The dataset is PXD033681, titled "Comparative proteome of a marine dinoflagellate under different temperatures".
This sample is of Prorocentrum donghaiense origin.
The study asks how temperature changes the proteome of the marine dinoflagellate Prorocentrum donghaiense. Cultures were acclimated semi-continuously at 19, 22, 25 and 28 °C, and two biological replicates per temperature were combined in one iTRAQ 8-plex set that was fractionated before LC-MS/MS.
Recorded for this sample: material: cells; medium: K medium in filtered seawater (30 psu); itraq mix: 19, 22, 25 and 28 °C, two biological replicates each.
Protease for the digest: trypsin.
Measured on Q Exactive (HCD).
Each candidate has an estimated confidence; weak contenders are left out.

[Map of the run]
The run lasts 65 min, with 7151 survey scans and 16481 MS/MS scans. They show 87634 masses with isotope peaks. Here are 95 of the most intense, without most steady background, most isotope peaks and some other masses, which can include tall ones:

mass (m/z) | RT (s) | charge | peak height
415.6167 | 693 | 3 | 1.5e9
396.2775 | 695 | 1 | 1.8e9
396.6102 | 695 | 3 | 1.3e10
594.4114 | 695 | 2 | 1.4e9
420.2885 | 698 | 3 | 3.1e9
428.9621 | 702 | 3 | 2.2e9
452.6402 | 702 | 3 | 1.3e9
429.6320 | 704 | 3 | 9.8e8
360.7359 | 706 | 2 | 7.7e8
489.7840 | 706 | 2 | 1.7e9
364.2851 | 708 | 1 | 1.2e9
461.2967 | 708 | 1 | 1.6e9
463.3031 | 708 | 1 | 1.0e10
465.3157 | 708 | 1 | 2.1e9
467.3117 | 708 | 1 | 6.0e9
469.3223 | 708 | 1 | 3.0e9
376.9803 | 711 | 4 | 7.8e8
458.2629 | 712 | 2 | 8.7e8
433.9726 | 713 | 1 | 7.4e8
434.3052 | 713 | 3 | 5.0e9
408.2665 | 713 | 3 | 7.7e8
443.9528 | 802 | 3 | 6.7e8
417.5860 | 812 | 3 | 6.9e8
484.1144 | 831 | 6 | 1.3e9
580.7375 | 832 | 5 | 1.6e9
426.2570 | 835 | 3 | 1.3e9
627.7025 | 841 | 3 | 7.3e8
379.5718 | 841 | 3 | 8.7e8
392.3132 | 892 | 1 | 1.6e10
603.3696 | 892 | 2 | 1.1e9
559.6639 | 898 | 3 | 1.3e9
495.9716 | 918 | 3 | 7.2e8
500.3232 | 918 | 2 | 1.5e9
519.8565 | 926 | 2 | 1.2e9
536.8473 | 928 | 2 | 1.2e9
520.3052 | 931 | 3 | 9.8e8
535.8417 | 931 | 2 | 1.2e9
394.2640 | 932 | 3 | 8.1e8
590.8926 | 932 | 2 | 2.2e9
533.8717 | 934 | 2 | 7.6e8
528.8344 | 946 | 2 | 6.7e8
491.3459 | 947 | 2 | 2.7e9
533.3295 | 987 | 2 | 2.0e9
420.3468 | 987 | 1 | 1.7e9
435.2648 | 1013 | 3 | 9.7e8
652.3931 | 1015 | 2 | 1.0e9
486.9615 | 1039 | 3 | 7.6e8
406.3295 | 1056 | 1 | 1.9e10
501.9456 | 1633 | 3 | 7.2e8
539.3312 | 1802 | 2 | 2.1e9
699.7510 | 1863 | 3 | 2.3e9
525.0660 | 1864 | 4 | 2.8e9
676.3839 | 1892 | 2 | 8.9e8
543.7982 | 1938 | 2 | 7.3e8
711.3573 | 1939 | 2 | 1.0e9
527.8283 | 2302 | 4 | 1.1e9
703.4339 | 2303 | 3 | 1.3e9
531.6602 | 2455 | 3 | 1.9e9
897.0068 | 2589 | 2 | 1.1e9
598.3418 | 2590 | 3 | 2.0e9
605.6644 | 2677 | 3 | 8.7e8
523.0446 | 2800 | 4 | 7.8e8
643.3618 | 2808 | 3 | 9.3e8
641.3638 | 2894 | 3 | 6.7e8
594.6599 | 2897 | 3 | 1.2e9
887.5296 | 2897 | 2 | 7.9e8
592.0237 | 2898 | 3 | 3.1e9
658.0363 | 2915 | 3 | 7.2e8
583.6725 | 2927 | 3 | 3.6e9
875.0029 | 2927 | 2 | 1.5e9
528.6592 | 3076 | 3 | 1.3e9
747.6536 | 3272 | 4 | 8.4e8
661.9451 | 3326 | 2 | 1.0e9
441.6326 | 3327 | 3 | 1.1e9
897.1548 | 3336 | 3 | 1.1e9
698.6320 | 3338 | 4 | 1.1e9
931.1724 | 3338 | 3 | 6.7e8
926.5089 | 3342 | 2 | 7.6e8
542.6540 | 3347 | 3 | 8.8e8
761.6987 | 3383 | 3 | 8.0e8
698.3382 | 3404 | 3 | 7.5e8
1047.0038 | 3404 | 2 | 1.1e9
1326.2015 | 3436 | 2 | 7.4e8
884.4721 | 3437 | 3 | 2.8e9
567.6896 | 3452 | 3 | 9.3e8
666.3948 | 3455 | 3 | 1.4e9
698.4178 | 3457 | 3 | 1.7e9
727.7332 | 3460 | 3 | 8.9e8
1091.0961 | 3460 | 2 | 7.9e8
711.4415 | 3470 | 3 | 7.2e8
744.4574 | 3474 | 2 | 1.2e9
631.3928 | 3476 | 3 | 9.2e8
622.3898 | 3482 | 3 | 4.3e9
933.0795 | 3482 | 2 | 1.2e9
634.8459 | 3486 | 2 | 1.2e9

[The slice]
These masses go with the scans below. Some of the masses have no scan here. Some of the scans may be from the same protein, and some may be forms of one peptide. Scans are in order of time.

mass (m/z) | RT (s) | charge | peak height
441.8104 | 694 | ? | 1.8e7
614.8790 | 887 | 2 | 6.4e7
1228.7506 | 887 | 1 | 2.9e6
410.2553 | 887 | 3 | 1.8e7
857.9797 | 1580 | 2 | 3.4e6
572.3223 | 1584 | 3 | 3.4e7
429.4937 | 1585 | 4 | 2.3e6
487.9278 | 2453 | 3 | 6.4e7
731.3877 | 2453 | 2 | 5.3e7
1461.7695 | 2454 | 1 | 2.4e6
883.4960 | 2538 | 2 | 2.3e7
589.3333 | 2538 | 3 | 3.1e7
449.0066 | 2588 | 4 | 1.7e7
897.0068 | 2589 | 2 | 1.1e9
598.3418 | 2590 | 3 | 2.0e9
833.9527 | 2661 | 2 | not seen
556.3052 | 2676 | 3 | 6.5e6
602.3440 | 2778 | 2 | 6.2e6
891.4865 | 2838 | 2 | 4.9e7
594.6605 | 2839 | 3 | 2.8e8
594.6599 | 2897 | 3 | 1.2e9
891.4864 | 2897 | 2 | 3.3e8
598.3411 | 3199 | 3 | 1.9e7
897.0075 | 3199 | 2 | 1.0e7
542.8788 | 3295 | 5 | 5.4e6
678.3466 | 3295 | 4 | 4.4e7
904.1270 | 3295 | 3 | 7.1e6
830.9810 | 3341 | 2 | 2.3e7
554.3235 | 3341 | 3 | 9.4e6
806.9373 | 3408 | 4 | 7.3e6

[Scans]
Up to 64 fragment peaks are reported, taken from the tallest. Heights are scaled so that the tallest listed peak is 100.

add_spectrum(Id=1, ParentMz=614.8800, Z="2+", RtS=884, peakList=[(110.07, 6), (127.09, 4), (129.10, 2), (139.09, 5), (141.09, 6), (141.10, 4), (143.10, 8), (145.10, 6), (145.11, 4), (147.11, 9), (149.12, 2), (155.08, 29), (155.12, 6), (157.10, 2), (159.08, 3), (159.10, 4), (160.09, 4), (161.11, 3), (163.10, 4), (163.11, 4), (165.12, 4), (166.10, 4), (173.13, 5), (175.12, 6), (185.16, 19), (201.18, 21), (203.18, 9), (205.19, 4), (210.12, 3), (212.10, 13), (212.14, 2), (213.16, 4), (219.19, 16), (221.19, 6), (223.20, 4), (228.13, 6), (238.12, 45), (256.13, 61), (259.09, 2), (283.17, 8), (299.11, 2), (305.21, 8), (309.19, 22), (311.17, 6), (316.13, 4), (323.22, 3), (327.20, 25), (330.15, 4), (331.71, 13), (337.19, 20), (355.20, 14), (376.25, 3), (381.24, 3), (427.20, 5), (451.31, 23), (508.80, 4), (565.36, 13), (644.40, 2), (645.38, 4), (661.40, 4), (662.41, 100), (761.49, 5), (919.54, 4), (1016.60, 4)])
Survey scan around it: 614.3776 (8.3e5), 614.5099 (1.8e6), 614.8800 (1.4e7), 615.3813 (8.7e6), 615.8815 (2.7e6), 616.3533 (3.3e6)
Top hit: IVPGTVPNK(itraq8)
Est. probability: 0.99
Marked peaks:
451.31 y1+
565.36 y2+
662.41 y3+
761.49 y4+
381.24 y4++
919.54 y6+
1016.60 y7+
508.80 y7++
213.16 b2+
644.40 y3-H2O+
645.38 y3-NH3+
185.16 a2+
238.12 internal PGT-H2O
256.13 internal PGT
311.17 internal VPN
355.20 internal VPGT
305.21 tag ion

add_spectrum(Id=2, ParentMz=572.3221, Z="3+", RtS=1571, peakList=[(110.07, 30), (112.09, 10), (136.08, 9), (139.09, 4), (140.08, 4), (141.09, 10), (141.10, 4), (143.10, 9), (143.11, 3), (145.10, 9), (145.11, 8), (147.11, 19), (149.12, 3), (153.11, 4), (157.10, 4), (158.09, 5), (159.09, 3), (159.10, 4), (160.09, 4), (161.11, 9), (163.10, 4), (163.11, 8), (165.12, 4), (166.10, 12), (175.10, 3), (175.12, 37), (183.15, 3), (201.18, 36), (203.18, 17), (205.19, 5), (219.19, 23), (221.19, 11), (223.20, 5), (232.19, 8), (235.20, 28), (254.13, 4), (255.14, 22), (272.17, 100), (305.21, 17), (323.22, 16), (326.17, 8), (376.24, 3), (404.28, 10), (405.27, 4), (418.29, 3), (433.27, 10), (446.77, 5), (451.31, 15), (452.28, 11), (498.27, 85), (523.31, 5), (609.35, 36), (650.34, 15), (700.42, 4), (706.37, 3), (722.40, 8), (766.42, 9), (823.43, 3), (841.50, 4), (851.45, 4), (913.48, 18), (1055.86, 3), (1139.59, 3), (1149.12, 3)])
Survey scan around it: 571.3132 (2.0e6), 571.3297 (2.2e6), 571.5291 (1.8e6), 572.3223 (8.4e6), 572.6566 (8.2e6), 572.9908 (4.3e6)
Top hit: (itraq8)-FAVNRPLDPEPR
Est. probability: 0.98
Marked peaks:
175.12 y1+
272.17 y2+
498.27 y4+
823.43 y7+
452.28 b1+
523.31 b2+
446.77 b5++
609.35 b8++
158.09 y1-NH3+
255.14 y2-NH3+
326.17 internal PLD
112.09 R-NH3 immonium
305.21 tag ion

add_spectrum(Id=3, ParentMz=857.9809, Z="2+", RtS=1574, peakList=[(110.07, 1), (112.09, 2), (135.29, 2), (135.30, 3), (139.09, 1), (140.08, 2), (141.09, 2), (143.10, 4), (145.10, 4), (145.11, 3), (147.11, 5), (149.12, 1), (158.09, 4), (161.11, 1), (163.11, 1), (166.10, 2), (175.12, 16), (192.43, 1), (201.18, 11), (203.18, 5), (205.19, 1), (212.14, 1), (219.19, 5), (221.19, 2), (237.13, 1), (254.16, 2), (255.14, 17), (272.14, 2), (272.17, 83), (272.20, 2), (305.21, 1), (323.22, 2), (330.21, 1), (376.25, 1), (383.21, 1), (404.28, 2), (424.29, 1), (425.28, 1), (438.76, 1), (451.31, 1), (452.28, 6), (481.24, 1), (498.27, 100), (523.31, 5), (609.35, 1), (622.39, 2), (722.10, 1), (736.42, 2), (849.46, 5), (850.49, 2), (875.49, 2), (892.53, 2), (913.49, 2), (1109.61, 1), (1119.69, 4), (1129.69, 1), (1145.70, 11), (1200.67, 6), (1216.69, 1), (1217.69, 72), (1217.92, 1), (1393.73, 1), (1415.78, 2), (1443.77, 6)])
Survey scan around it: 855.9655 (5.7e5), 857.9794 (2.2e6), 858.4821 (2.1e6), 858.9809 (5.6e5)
Same neutral mass as scan 2, at another charge and at about the same time. Shared peaks include scan 2's b1+, b2+, b8++, y1+, y2+ and y4+.
Top hit: (itraq8)-FAVNRPLDPEPR
Est. probability: 0.99
Marked peaks:
175.12 y1+
272.17 y2+
498.27 y4+
452.28 b1+
523.31 b2+
622.39 b3+
736.42 b4+
892.53 b5+
1217.69 b8+
609.35 b8++
1443.77 b10+
158.09 y1-NH3+
254.16 y2-H2O+
255.14 y2-NH3+
383.21 y3-H2O+
481.24 y4-NH3+
875.49 b5-NH3+
1200.67 b8-NH3+
424.29 a1+
849.46 prec-NH3++
112.09 R-NH3 immonium
305.21 tag ion

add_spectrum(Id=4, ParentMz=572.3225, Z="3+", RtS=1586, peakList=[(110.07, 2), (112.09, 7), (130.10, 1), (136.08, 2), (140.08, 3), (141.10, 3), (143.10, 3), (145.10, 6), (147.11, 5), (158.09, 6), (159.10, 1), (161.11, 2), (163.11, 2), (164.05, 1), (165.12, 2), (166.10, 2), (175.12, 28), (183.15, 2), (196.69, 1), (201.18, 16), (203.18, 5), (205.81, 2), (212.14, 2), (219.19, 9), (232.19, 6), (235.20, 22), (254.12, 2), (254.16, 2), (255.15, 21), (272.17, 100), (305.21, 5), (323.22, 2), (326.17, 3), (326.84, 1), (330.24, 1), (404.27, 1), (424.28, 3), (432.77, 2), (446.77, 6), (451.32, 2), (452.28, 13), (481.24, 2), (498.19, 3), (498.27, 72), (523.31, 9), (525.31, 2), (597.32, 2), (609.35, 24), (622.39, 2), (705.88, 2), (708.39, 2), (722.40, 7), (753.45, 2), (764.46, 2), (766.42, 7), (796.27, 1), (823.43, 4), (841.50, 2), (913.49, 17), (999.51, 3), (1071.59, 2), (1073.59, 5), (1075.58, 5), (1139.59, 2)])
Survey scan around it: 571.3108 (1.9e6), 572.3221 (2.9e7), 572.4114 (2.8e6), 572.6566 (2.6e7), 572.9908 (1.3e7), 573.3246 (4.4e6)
Same precursor as scan 2 and at about the same time. Recurring here: scan 2's b1+, b2+, b5++, b8++, y1+, y2+, y4+ and y7+.
Top hit: (itraq8)-FAVNRPLDPEPR
Est. probability: 0.99
Marked peaks:
175.12 y1+
272.17 y2+
498.27 y4+
823.43 y7+
452.28 b1+
523.31 b2+
622.39 b3+
446.77 b5++
609.35 b8++
722.40 b10++
158.09 y1-NH3+
254.16 y2-H2O+
255.15 y2-NH3+
481.24 y4-NH3+
424.28 a1+
326.17 internal PLD
112.09 R-NH3 immonium
305.21 tag ion

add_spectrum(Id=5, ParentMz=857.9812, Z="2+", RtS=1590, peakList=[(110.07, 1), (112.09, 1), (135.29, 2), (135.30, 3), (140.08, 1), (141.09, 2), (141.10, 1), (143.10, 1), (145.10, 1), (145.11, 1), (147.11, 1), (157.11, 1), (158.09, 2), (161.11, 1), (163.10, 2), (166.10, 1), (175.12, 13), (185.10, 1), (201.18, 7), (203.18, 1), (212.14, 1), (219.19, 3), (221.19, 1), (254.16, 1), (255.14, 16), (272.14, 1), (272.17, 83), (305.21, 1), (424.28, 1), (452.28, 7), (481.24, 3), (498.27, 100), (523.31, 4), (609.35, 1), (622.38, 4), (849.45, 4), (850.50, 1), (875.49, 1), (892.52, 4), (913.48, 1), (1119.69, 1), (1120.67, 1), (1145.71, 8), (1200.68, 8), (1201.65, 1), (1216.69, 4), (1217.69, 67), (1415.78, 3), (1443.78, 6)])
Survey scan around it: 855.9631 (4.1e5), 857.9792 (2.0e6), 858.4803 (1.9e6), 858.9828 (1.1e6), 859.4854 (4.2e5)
The same precursor as scan 3 and at about the same time. The peaks in common include scan 3's b3+, b5+, b8+, b8++, b10+, y1+, y2+ and y4+.
Top hit: (itraq8)-FAVNRPLDPEPR
Est. probability: 0.99
Marked peaks:
175.12 y1+
272.17 y2+
498.27 y4+
452.28 b1+
523.31 b2+
622.38 b3+
892.52 b5+
1217.69 b8+
609.35 b8++
1443.78 b10+
157.11 y1-H2O+
158.09 y1-NH3+
254.16 y2-H2O+
255.14 y2-NH3+
481.24 y4-NH3+
875.49 b5-NH3+
1200.68 b8-NH3+
424.28 a1+
1415.78 a10+
849.45 prec-NH3++
112.09 R-NH3 immonium
305.21 tag ion

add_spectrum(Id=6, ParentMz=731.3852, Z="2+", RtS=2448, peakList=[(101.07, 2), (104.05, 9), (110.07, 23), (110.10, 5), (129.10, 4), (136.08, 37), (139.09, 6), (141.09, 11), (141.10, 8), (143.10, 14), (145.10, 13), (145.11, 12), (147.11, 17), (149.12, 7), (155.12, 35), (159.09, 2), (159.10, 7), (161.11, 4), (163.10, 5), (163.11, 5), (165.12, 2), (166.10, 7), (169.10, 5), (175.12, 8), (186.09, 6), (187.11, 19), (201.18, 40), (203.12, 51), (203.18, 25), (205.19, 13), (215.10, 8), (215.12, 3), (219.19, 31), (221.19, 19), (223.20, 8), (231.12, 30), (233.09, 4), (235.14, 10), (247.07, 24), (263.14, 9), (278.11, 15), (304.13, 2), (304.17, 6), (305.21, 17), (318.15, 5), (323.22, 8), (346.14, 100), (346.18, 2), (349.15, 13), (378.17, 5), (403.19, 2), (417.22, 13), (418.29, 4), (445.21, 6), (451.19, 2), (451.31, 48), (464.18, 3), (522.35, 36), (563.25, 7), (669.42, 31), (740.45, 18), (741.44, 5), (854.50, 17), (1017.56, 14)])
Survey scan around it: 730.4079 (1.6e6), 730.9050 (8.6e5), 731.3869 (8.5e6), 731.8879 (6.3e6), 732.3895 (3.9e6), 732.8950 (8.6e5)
Top hit: VMDVYNAFAK(itraq8)
Est. probability: 0.99
Marked peaks:
451.31 y1+
522.35 y2+
669.42 y3+
740.45 y4+
854.50 y5+
1017.56 y6+
231.12 b2+
346.14 b3+
445.21 b4+
203.12 a2+
318.15 a3+
417.22 a4+
186.09 internal NA
187.11 internal DV-CO
215.10 internal DV
235.14 internal VY-CO
247.07 internal MD
263.14 internal VY
278.11 internal YN
349.15 internal YNA
378.17 internal DVY
104.05 M immonium
136.08 Y immonium
305.21 tag ion

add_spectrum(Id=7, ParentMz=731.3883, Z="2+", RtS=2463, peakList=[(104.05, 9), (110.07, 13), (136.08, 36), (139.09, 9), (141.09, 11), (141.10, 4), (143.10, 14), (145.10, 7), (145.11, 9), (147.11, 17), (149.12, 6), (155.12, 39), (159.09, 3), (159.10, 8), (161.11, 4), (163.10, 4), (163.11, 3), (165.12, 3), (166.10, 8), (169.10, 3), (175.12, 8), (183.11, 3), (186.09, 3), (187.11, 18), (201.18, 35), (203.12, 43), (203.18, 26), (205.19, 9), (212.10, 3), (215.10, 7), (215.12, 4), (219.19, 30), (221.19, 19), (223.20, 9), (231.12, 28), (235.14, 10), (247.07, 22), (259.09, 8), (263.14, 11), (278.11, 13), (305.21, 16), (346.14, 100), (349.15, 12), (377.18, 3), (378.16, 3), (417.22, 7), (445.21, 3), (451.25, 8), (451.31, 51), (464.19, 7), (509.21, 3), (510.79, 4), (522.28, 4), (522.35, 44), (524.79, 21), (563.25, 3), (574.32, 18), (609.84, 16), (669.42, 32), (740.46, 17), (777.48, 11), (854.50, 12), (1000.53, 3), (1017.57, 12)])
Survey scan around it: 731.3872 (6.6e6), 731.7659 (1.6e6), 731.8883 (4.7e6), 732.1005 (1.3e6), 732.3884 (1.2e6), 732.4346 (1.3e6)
The same precursor as scan 6 and at about the same time. Recurring here: scan 6's b3+, b4+, y1+, y2+, y3+, y4+, y5+ and y6+.
Top hit: VMDVYNAFAK(itraq8)
Est. probability: 0.99
Marked peaks:
451.31 y1+
522.35 y2+
669.42 y3+
740.46 y4+
854.50 y5+
1017.57 y6+
231.12 b2+
346.14 b3+
445.21 b4+
1000.53 y6-NH3+
203.12 a2+
417.22 a4+
186.09 internal NA
187.11 internal DV-CO
215.10 internal DV
235.14 internal VY-CO
247.07 internal MD
263.14 internal VY
278.11 internal YN
349.15 internal YNA
377.18 internal VYN
378.16 internal DVY
104.05 M immonium
136.08 Y immonium
305.21 tag ion

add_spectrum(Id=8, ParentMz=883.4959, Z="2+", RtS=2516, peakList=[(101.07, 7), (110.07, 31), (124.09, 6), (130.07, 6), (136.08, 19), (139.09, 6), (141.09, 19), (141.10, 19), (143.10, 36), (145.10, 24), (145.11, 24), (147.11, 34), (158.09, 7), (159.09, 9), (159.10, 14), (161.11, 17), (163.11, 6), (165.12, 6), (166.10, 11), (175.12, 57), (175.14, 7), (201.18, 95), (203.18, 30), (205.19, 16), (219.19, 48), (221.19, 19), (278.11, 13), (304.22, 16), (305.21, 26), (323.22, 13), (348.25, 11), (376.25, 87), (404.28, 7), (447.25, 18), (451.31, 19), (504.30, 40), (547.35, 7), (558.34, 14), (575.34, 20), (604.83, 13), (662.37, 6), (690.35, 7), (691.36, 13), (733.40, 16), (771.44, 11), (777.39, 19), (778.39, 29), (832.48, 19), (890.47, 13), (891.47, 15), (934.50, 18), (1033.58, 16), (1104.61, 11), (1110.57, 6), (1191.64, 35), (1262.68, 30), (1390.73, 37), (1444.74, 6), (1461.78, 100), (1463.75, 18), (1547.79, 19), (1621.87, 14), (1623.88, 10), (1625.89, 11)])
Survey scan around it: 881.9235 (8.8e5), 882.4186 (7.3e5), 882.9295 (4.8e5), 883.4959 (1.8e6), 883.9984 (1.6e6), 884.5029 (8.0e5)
Top hit: (itraq8)-AQASAVYNVAQLAR
Est. probability: 0.99
Marked peaks:
175.12 y1+
558.34 y5+
771.44 y7+
934.50 y8+
1033.58 y9+
1104.61 y10+
1191.64 y11+
1262.68 y12+
1390.73 y13+
376.25 b1+
504.30 b2+
575.34 b3+
662.37 b4+
733.40 b5+
832.48 b6+
158.09 y1-NH3+
348.25 a1+
547.35 a3+
101.07 Q immonium
136.08 Y immonium
305.21 tag ion

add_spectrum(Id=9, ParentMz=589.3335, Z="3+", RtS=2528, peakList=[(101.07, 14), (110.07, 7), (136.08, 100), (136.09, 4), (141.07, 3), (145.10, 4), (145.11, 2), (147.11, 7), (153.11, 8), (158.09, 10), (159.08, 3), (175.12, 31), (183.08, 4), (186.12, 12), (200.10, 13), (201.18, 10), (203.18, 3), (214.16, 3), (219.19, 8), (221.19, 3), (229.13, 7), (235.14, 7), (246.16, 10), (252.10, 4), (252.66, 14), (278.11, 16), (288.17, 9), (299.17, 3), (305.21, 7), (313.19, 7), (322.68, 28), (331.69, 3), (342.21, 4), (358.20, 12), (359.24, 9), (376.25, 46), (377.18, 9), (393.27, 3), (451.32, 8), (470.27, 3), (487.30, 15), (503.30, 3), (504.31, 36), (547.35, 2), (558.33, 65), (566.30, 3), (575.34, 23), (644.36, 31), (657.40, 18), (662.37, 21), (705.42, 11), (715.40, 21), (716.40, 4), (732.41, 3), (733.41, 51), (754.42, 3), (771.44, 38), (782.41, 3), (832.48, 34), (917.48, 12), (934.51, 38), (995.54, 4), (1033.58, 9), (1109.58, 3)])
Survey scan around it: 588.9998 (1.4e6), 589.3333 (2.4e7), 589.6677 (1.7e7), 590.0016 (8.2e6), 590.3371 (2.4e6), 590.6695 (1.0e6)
The same neutral mass as scan 8, at another charge and at about the same time. Shared peaks include that scan's b4+, b5+, b6+, y1+, y5+, y7+, y8+ and y9+.
Top hit: (itraq8)-AQASAVYNVAQLAR
Est. probability: 0.99
Marked peaks:
175.12 y1+
246.16 y2+
359.24 y3+
487.30 y4+
558.33 y5+
657.40 y6+
771.44 y7+
934.51 y8+
1033.58 y9+
376.25 b1+
504.31 b2+
575.34 b3+
662.37 b4+
733.41 b5+
832.48 b6+
995.54 b7+
1109.58 b8+
158.09 y1-NH3+
229.13 y2-NH3+
342.21 y3-NH3+
470.27 y4-NH3+
754.42 y7-NH3+
917.48 y8-NH3+
644.36 b4-H2O+
715.40 b5-H2O+
547.35 a3+
705.42 a5+
141.07 internal AS-H2O
159.08 internal AS
200.10 internal QA
278.11 internal YN
299.17 internal VAQ
313.19 internal AQL
377.18 internal VYN
101.07 Q immonium
136.08 Y immonium
305.21 tag ion

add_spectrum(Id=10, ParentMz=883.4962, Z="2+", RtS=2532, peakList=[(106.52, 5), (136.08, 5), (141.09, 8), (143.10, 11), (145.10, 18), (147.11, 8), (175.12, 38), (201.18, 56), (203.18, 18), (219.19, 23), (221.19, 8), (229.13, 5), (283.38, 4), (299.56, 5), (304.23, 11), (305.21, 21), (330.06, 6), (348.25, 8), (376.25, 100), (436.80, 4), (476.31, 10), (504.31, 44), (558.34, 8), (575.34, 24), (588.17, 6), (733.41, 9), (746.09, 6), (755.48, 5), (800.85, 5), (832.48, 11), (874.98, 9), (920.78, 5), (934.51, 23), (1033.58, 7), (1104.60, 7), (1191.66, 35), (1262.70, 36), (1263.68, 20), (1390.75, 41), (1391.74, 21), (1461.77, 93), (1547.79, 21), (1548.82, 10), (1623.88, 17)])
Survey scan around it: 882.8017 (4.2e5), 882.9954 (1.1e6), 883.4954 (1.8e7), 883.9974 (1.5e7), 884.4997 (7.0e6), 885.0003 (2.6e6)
The same precursor as scan 8 and at about the same time. The peaks in common include that scan's y1+, y5+, y8+, y9+, y10+, y11+, y12+ and y13+.
Top hit: (itraq8)-AQASAVYNVAQLAR
Est. probability: 0.99
Marked peaks:
175.12 y1+
558.34 y5+
934.51 y8+
1033.58 y9+
1104.60 y10+
1191.66 y11+
1262.70 y12+
1390.75 y13+
376.25 b1+
504.31 b2+
575.34 b3+
733.41 b5+
832.48 b6+
229.13 y2-NH3+
348.25 a1+
476.31 a2+
874.98 prec-NH3++
136.08 Y immonium

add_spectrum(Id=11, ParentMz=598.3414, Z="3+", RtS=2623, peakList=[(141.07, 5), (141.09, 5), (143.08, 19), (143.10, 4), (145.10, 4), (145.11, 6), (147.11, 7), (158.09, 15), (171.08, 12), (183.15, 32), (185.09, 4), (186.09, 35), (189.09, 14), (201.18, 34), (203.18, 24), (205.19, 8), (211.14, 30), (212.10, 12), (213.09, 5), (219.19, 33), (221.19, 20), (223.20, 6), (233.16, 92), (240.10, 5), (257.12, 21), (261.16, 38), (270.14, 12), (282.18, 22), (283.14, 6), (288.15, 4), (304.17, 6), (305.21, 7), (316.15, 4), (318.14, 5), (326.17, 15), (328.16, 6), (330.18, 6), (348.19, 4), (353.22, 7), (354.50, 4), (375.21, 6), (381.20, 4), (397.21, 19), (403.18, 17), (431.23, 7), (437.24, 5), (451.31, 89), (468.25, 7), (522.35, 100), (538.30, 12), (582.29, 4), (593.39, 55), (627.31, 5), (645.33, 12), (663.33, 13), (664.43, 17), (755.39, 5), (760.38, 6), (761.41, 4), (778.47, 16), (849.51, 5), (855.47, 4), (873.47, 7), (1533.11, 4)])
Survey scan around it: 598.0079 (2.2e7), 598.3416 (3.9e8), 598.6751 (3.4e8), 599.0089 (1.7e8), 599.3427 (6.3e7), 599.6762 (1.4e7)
Top hit: LFSTVDPLAANAAAK(itraq8)
Est. probability: 0.99
Marked peaks:
451.31 y1+
522.35 y2+
593.39 y3+
664.43 y4+
778.47 y5+
849.51 y6+
261.16 b2+
348.19 b3+
663.33 b6+
760.38 b7+
873.47 b8+
330.18 b3-H2O+
431.23 b4-H2O+
645.33 b6-H2O+
855.47 b8-H2O+
233.16 a2+
143.08 internal AA
158.09 internal AN-CO
171.08 internal ST-H2O
183.15 internal PL-CO
185.09 internal DP-CO
186.09 internal AN
189.09 internal ST
211.14 internal PL
213.09 internal DP
257.12 internal AAN
270.14 internal STV-H2O
282.18 internal PLA
288.15 internal STV
316.15 internal TVD
326.17 internal DPL
328.16 internal AANA
353.22 internal PLAA
403.18 internal STVD
538.30 internal PLAANA
305.21 tag ion

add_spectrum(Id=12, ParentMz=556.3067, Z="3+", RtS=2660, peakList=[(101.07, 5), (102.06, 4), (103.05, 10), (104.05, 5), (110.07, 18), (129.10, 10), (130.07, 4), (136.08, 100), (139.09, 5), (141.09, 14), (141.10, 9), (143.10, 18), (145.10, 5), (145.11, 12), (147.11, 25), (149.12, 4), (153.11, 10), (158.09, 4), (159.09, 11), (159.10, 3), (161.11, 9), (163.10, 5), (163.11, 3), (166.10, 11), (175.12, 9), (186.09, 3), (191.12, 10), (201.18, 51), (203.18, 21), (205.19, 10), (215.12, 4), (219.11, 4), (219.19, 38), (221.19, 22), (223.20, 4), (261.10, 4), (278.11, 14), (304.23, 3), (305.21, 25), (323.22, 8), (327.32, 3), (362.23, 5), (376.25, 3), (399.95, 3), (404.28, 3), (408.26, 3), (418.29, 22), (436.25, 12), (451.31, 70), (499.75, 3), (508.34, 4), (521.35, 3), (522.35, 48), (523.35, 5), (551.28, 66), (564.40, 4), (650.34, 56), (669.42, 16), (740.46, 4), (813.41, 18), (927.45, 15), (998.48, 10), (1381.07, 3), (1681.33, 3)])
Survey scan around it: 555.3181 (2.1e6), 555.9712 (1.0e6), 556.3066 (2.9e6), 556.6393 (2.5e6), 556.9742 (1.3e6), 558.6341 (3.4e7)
Against scan 7, the neutral mass is about 205.14 Da heavier. Recurring here: that scan's y1+, y2+, y3+ and y4+. Moved by the same mass: that scan's b2+ to 436.25 (b1+ here), b3+ to 551.28 (b2+ here), b4+ to 650.34 (b3+ here).
Top hit: (itraq8)-MDVYNAFAK(itraq8)
Est. probability: 0.99
Marked peaks:
451.31 y1+
522.35 y2+
669.42 y3+
740.46 y4+
436.25 b1+
551.28 b2+
650.34 b3+
813.41 b4+
927.45 b5+
998.48 b6+
408.26 a1+
158.09 internal NA-CO
186.09 internal NA
191.12 internal AF-CO
219.11 internal AF
278.11 internal YN
104.05 M immonium
136.08 Y immonium
305.21 tag ion

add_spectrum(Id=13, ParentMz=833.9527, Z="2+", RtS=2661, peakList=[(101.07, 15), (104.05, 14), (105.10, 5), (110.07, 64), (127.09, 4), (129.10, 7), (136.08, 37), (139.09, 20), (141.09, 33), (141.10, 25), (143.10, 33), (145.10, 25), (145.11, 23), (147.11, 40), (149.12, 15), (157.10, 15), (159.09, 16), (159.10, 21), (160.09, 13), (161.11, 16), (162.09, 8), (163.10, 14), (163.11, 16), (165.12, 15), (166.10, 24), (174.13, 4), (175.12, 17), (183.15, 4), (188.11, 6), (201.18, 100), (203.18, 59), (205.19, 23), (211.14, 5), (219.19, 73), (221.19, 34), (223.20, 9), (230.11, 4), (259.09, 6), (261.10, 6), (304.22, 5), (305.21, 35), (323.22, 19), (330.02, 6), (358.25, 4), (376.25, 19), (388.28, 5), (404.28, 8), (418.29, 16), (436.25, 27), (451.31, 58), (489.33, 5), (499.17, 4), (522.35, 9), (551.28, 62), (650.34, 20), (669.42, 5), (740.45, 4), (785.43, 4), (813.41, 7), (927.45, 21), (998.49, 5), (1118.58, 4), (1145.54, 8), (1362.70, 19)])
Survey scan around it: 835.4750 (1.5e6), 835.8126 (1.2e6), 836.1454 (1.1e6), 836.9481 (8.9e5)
Same neutral mass as scan 12, at another charge and at about the same time. Recurring here: scan 12's b3+, b4+, b5+, b6+, y1+, y2+, y3+ and y4+.
Top hit: (itraq8)-MDVYNAFAK(itraq8)
Est. probability: 0.99
Marked peaks:
451.31 y1+
522.35 y2+
669.42 y3+
740.45 y4+
436.25 b1+
551.28 b2+
650.34 b3+
813.41 b4+
927.45 b5+
998.49 b6+
1145.54 b7+
104.05 M immonium
136.08 Y immonium
305.21 tag ion

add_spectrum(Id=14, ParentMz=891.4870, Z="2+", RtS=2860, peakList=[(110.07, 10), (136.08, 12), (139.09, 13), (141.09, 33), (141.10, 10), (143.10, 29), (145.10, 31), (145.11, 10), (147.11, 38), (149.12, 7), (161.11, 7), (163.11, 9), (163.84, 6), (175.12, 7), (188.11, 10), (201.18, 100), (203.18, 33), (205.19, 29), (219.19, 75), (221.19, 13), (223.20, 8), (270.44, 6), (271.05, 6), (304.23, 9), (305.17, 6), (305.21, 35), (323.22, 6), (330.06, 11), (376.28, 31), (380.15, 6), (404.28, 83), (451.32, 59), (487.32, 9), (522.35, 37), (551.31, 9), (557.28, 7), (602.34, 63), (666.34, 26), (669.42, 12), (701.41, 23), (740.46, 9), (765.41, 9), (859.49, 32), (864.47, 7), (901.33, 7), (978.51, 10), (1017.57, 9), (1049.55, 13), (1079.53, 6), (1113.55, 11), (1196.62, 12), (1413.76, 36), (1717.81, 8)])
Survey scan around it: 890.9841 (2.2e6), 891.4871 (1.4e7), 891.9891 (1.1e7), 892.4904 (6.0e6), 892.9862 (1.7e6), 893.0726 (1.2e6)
Compared with scan 7, the neutral mass is about 320.20 Da heavier. Shared peaks include that scan's y1+, y2+, y3+, y4+ and y6+. Shifted by that mass: scan 7's b2+ to 551.31, b3+ to 666.34, b4+ to 765.41.
Top hit: (itraq8)-VM(ox)DVYNAFAK(itraq8)
Est. probability: 0.99
Marked peaks:
451.32 y1+
522.35 y2+
669.42 y3+
740.46 y4+
1017.57 y6+
404.28 b1+
551.31 b2+
666.34 b3+
765.41 b4+
1113.55 b7+
487.32 b2-CH4SO+
602.34 b3-CH4SO+
701.41 b4-CH4SO+
864.47 b5-CH4SO+
978.51 b6-CH4SO+
1049.55 b7-CH4SO+
1196.62 b8-CH4SO+
376.28 a1+
859.49 prec-CH4SO++
136.08 Y immonium
305.21 tag ion

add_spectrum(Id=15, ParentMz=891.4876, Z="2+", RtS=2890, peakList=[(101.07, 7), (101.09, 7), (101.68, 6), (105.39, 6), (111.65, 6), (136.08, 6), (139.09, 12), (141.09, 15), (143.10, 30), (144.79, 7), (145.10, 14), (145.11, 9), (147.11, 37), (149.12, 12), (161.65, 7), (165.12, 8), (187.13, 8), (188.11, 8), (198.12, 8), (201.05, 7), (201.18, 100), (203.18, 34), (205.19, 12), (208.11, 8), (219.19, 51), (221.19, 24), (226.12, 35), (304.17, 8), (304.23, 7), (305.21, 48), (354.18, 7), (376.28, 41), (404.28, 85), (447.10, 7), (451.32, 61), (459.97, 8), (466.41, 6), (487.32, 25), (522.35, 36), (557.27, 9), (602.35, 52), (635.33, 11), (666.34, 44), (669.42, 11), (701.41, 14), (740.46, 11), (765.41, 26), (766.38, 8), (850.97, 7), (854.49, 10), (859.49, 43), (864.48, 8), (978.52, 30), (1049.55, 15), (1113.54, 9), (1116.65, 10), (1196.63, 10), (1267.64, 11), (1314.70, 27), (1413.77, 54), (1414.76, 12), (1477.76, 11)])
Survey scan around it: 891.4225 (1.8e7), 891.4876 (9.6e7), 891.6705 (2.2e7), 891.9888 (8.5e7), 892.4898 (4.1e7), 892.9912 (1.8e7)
Same precursor as scan 14 and at about the same time. Shared peaks include that scan's b1+, b3+, b4+, b7+, y1+, y2+, y3+ and y4+.
Top hit: (itraq8)-VM(ox)DVYNAFAK(itraq8)
Est. probability: 0.99
Marked peaks:
451.32 y1+
522.35 y2+
669.42 y3+
740.46 y4+
854.49 y5+
1116.65 y7+
404.28 b1+
666.34 b3+
765.41 b4+
1113.54 b7+
1314.70 y9-CH4SO+
487.32 b2-CH4SO+
602.35 b3-CH4SO+
701.41 b4-CH4SO+
864.48 b5-CH4SO+
978.52 b6-CH4SO+
1049.55 b7-CH4SO+
1196.63 b8-CH4SO+
376.28 a1+
859.49 prec-CH4SO++
136.08 Y immonium
305.21 tag ion

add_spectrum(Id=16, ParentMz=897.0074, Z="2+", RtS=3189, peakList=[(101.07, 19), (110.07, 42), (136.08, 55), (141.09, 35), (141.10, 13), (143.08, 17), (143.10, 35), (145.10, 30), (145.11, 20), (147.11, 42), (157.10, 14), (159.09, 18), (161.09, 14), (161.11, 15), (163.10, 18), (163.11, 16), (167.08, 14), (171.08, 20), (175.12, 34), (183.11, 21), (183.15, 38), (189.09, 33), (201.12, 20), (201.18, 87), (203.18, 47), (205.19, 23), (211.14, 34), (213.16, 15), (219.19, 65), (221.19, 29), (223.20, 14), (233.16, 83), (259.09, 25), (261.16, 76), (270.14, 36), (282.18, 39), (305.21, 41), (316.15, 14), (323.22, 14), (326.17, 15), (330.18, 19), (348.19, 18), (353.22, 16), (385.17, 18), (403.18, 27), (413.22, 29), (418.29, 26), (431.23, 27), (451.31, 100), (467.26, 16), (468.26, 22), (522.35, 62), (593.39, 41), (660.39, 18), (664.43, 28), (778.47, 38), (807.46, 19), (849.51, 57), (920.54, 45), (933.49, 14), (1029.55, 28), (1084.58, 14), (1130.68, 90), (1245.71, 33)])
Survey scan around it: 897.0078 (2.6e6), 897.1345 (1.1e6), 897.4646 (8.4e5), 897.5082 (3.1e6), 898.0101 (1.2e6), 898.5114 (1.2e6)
Same neutral mass as scan 11, at another charge, but 9 min later. The peaks in common include that scan's b2+, b3+, y1+, y2+, y3+, y4+, y5+ and y6+.
Top hit: LFSTVDPLAANAAAK(itraq8)
Est. probability: 0.99
Marked peaks:
451.31 y1+
522.35 y2+
593.39 y3+
664.43 y4+
778.47 y5+
849.51 y6+
920.54 y7+
1130.68 y9+
1245.71 y10+
261.16 b2+
348.19 b3+
330.18 b3-H2O+
431.23 b4-H2O+
233.16 a2+
282.18 internal PLA
316.15 internal TVD
326.17 internal DPL
353.22 internal PLAA
403.18 internal STVD
467.26 internal PLAAN
305.21 tag ion

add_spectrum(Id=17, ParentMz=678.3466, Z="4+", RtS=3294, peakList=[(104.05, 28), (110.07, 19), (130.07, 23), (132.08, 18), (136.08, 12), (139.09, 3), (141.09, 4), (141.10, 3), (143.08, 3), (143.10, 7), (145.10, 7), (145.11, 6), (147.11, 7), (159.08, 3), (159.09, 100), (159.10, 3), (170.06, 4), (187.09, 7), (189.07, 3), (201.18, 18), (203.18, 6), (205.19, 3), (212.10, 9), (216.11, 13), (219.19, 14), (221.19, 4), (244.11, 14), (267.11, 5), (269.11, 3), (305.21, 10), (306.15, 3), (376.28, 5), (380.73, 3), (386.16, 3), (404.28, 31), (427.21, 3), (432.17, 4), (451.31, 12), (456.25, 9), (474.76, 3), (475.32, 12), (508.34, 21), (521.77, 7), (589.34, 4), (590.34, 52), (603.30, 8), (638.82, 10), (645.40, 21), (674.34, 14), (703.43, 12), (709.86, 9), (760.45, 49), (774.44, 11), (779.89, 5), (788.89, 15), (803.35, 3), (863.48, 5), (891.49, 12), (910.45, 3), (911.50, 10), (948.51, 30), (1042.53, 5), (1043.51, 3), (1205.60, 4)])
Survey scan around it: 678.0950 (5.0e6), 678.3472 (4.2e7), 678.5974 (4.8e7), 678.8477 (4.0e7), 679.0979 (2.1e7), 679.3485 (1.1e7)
Top hit: (itraq8)-VADLGMGWGTAAAYMHEHGK(itraq8)
Est. probability: 0.99
Marked peaks:
451.31 y1+
508.34 y2+
645.40 y3+
774.44 y4+
911.50 y5+
456.25 y5++
1042.53 y6+
521.77 y6++
1205.60 y7+
603.30 y7++
638.82 y8++
674.34 y9++
709.86 y10++
788.89 y12++
910.45 y14++
404.28 b1+
475.32 b2+
590.34 b3+
703.43 b4+
760.45 b5+
891.49 b6+
948.51 b7+
779.89 y12-H2O++
376.28 a1+
143.08 internal AA
189.07 internal GM
216.11 internal GW-CO
244.11 internal GW
267.11 internal HE
269.11 internal MH
306.15 internal AAY
432.17 internal YMH
104.05 M immonium
110.07 H immonium
136.08 Y immonium
159.09 W immonium
305.21 tag ion

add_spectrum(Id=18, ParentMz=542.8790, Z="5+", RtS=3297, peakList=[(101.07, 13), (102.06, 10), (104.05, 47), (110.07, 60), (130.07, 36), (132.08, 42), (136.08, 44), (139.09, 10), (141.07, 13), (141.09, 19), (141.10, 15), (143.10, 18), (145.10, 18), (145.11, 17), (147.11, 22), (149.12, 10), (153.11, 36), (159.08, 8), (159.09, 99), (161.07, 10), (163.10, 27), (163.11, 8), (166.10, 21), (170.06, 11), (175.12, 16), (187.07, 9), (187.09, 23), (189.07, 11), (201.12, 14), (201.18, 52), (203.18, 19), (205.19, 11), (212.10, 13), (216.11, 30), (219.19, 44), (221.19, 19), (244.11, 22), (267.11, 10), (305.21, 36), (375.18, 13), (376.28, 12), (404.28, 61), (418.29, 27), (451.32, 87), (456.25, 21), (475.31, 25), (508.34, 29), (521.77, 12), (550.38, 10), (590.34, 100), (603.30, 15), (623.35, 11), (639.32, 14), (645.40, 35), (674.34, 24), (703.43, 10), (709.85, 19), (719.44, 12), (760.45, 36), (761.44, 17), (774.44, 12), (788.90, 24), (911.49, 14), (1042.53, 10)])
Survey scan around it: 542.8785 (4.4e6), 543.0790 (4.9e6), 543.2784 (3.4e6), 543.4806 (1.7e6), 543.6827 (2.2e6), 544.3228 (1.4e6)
The same neutral mass as scan 17, in a different charge state and at about the same time. Recurring here: that scan's y5+, y5++, y6+, y6++, y7++, y9++, y10++ and y12++.
Top hit: (itraq8)-VADLGMGWGTAAAYMHEHGK(itraq8)
Est. probability: 0.99
Marked peaks:
451.32 y1+
508.34 y2+
645.40 y3+
774.44 y4+
911.49 y5+
456.25 y5++
1042.53 y6+
521.77 y6++
603.30 y7++
674.34 y9++
709.85 y10++
788.90 y12++
404.28 b1+
475.31 b2+
590.34 b3+
703.43 b4+
760.45 b5+
376.28 a1+
161.07 internal GM-CO
187.07 internal AD
189.07 internal GM
216.11 internal GW-CO
244.11 internal GW
267.11 internal HE
102.06 E immonium
104.05 M immonium
110.07 H immonium
136.08 Y immonium
159.09 W immonium
305.21 tag ion

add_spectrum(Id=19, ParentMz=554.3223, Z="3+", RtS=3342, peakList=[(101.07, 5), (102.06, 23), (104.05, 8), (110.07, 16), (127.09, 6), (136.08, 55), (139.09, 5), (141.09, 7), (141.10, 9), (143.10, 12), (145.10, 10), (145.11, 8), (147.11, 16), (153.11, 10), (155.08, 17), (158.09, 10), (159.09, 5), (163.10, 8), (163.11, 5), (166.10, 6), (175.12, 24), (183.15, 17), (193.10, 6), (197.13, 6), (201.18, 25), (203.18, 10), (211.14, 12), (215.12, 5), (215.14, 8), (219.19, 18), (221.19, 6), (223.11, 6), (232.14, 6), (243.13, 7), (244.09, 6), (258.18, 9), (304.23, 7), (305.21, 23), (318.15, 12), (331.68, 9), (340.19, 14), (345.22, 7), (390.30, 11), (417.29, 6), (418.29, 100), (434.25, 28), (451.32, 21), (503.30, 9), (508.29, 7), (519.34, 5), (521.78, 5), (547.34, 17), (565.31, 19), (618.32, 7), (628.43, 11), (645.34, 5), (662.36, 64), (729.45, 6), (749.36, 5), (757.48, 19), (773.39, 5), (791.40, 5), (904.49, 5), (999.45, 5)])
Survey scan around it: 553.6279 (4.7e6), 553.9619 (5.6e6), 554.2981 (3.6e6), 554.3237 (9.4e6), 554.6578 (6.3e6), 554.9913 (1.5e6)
Top hit: (itraq8)-LPLELEPGYLGR
Est. probability: 0.99
Marked peaks:
175.12 y1+
232.14 y2+
345.22 y3+
508.29 y4+
565.31 y5+
662.36 y6+
331.68 y6++
791.40 y7+
904.49 y8+
418.29 b1+
628.43 b3+
757.48 b4+
158.09 y1-NH3+
215.12 y2-NH3+
645.34 y6-NH3+
390.30 a1+
127.09 internal PG-CO
155.08 internal PG
183.15 internal PL-CO
211.14 internal PL
215.14 internal LE-CO
243.13 internal LE
318.15 internal PGY
340.19 internal PLE
102.06 E immonium
136.08 Y immonium
305.21 tag ion

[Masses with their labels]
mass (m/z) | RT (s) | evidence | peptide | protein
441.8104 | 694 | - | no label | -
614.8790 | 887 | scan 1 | IVPGTVPNK(itraq8) | PCP
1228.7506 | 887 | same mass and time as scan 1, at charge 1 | IVPGTVPNK(itraq8) | PCP
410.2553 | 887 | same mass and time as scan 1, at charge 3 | IVPGTVPNK(itraq8) | PCP
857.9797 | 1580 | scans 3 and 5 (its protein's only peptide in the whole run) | (itraq8)-FAVNRPLDPEPR | Orn/DAP/Arg decarboxylase 2 C-terminal domain-containing protein (A0ABN9Q6S4) (rests on one peptide)
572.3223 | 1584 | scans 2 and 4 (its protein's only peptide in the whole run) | (itraq8)-FAVNRPLDPEPR | Orn/DAP/Arg decarboxylase 2 C-terminal domain-containing protein (A0ABN9Q6S4) (rests on one peptide)
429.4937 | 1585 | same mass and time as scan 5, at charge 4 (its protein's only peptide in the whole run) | (itraq8)-FAVNRPLDPEPR | Orn/DAP/Arg decarboxylase 2 C-terminal domain-containing protein (A0ABN9Q6S4) (rests on one peptide)
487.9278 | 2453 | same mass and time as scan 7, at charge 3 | VMDVYNAFAK(itraq8) | PCP
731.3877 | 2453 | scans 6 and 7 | VMDVYNAFAK(itraq8) | PCP
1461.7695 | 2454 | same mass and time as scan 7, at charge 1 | VMDVYNAFAK(itraq8) | PCP
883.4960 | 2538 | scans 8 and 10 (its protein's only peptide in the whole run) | (itraq8)-AQASAVYNVAQLAR | CBS domain-containing protein (A0ABN9WBI3) (rests on one peptide)
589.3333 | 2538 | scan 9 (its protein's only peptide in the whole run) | (itraq8)-AQASAVYNVAQLAR | CBS domain-containing protein (A0ABN9WBI3) (rests on one peptide)
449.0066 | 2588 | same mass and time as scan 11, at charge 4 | LFSTVDPLAANAAAK(itraq8) | PCP
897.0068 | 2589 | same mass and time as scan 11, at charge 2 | LFSTVDPLAANAAAK(itraq8) | PCP
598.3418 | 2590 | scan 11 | LFSTVDPLAANAAAK(itraq8) | PCP
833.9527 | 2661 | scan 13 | (itraq8)-MDVYNAFAK(itraq8) | PCP
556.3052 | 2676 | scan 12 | (itraq8)-MDVYNAFAK(itraq8) | PCP
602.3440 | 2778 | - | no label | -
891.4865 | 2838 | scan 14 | (itraq8)-VM(ox)DVYNAFAK(itraq8) | PCP
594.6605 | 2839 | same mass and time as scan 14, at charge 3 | (itraq8)-VM(ox)DVYNAFAK(itraq8) | PCP
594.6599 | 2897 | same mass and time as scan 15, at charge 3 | (itraq8)-VM(ox)DVYNAFAK(itraq8) | PCP
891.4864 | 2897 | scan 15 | (itraq8)-VM(ox)DVYNAFAK(itraq8) | PCP
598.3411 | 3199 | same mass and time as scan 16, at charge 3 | LFSTVDPLAANAAAK(itraq8) | PCP
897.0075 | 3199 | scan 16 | LFSTVDPLAANAAAK(itraq8) | PCP
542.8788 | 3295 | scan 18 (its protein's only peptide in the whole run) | (itraq8)-VADLGMGWGTAAAYMHEHGK(itraq8) | Cyclopropane-fatty-acyl-phospholipid synthase (A0ABN9SQZ3) (rests on one peptide)
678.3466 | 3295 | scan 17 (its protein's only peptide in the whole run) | (itraq8)-VADLGMGWGTAAAYMHEHGK(itraq8) | Cyclopropane-fatty-acyl-phospholipid synthase (A0ABN9SQZ3) (rests on one peptide)
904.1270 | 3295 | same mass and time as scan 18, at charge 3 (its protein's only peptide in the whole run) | (itraq8)-VADLGMGWGTAAAYMHEHGK(itraq8) | Cyclopropane-fatty-acyl-phospholipid synthase (A0ABN9SQZ3) (rests on one peptide)
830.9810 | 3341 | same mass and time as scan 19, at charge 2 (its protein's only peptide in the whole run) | (itraq8)-LPLELEPGYLGR | Ketosynthase family 3 (KS3) domain-containing protein (A0ABN9RAI2) (rests on one peptide)
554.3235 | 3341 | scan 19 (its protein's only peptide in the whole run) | (itraq8)-LPLELEPGYLGR | Ketosynthase family 3 (KS3) domain-containing protein (A0ABN9RAI2) (rests on one peptide)
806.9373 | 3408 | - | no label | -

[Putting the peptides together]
- Scans 1, 6, 7, 11, 12, 13, 14, 15 and 16: 4 peptides of Peridinin-chlorophyll a-binding protein (PCP, A0A2U8YM09, Prorocentrum donghaiense). These scans cover residues 319-352 of its 365 residues.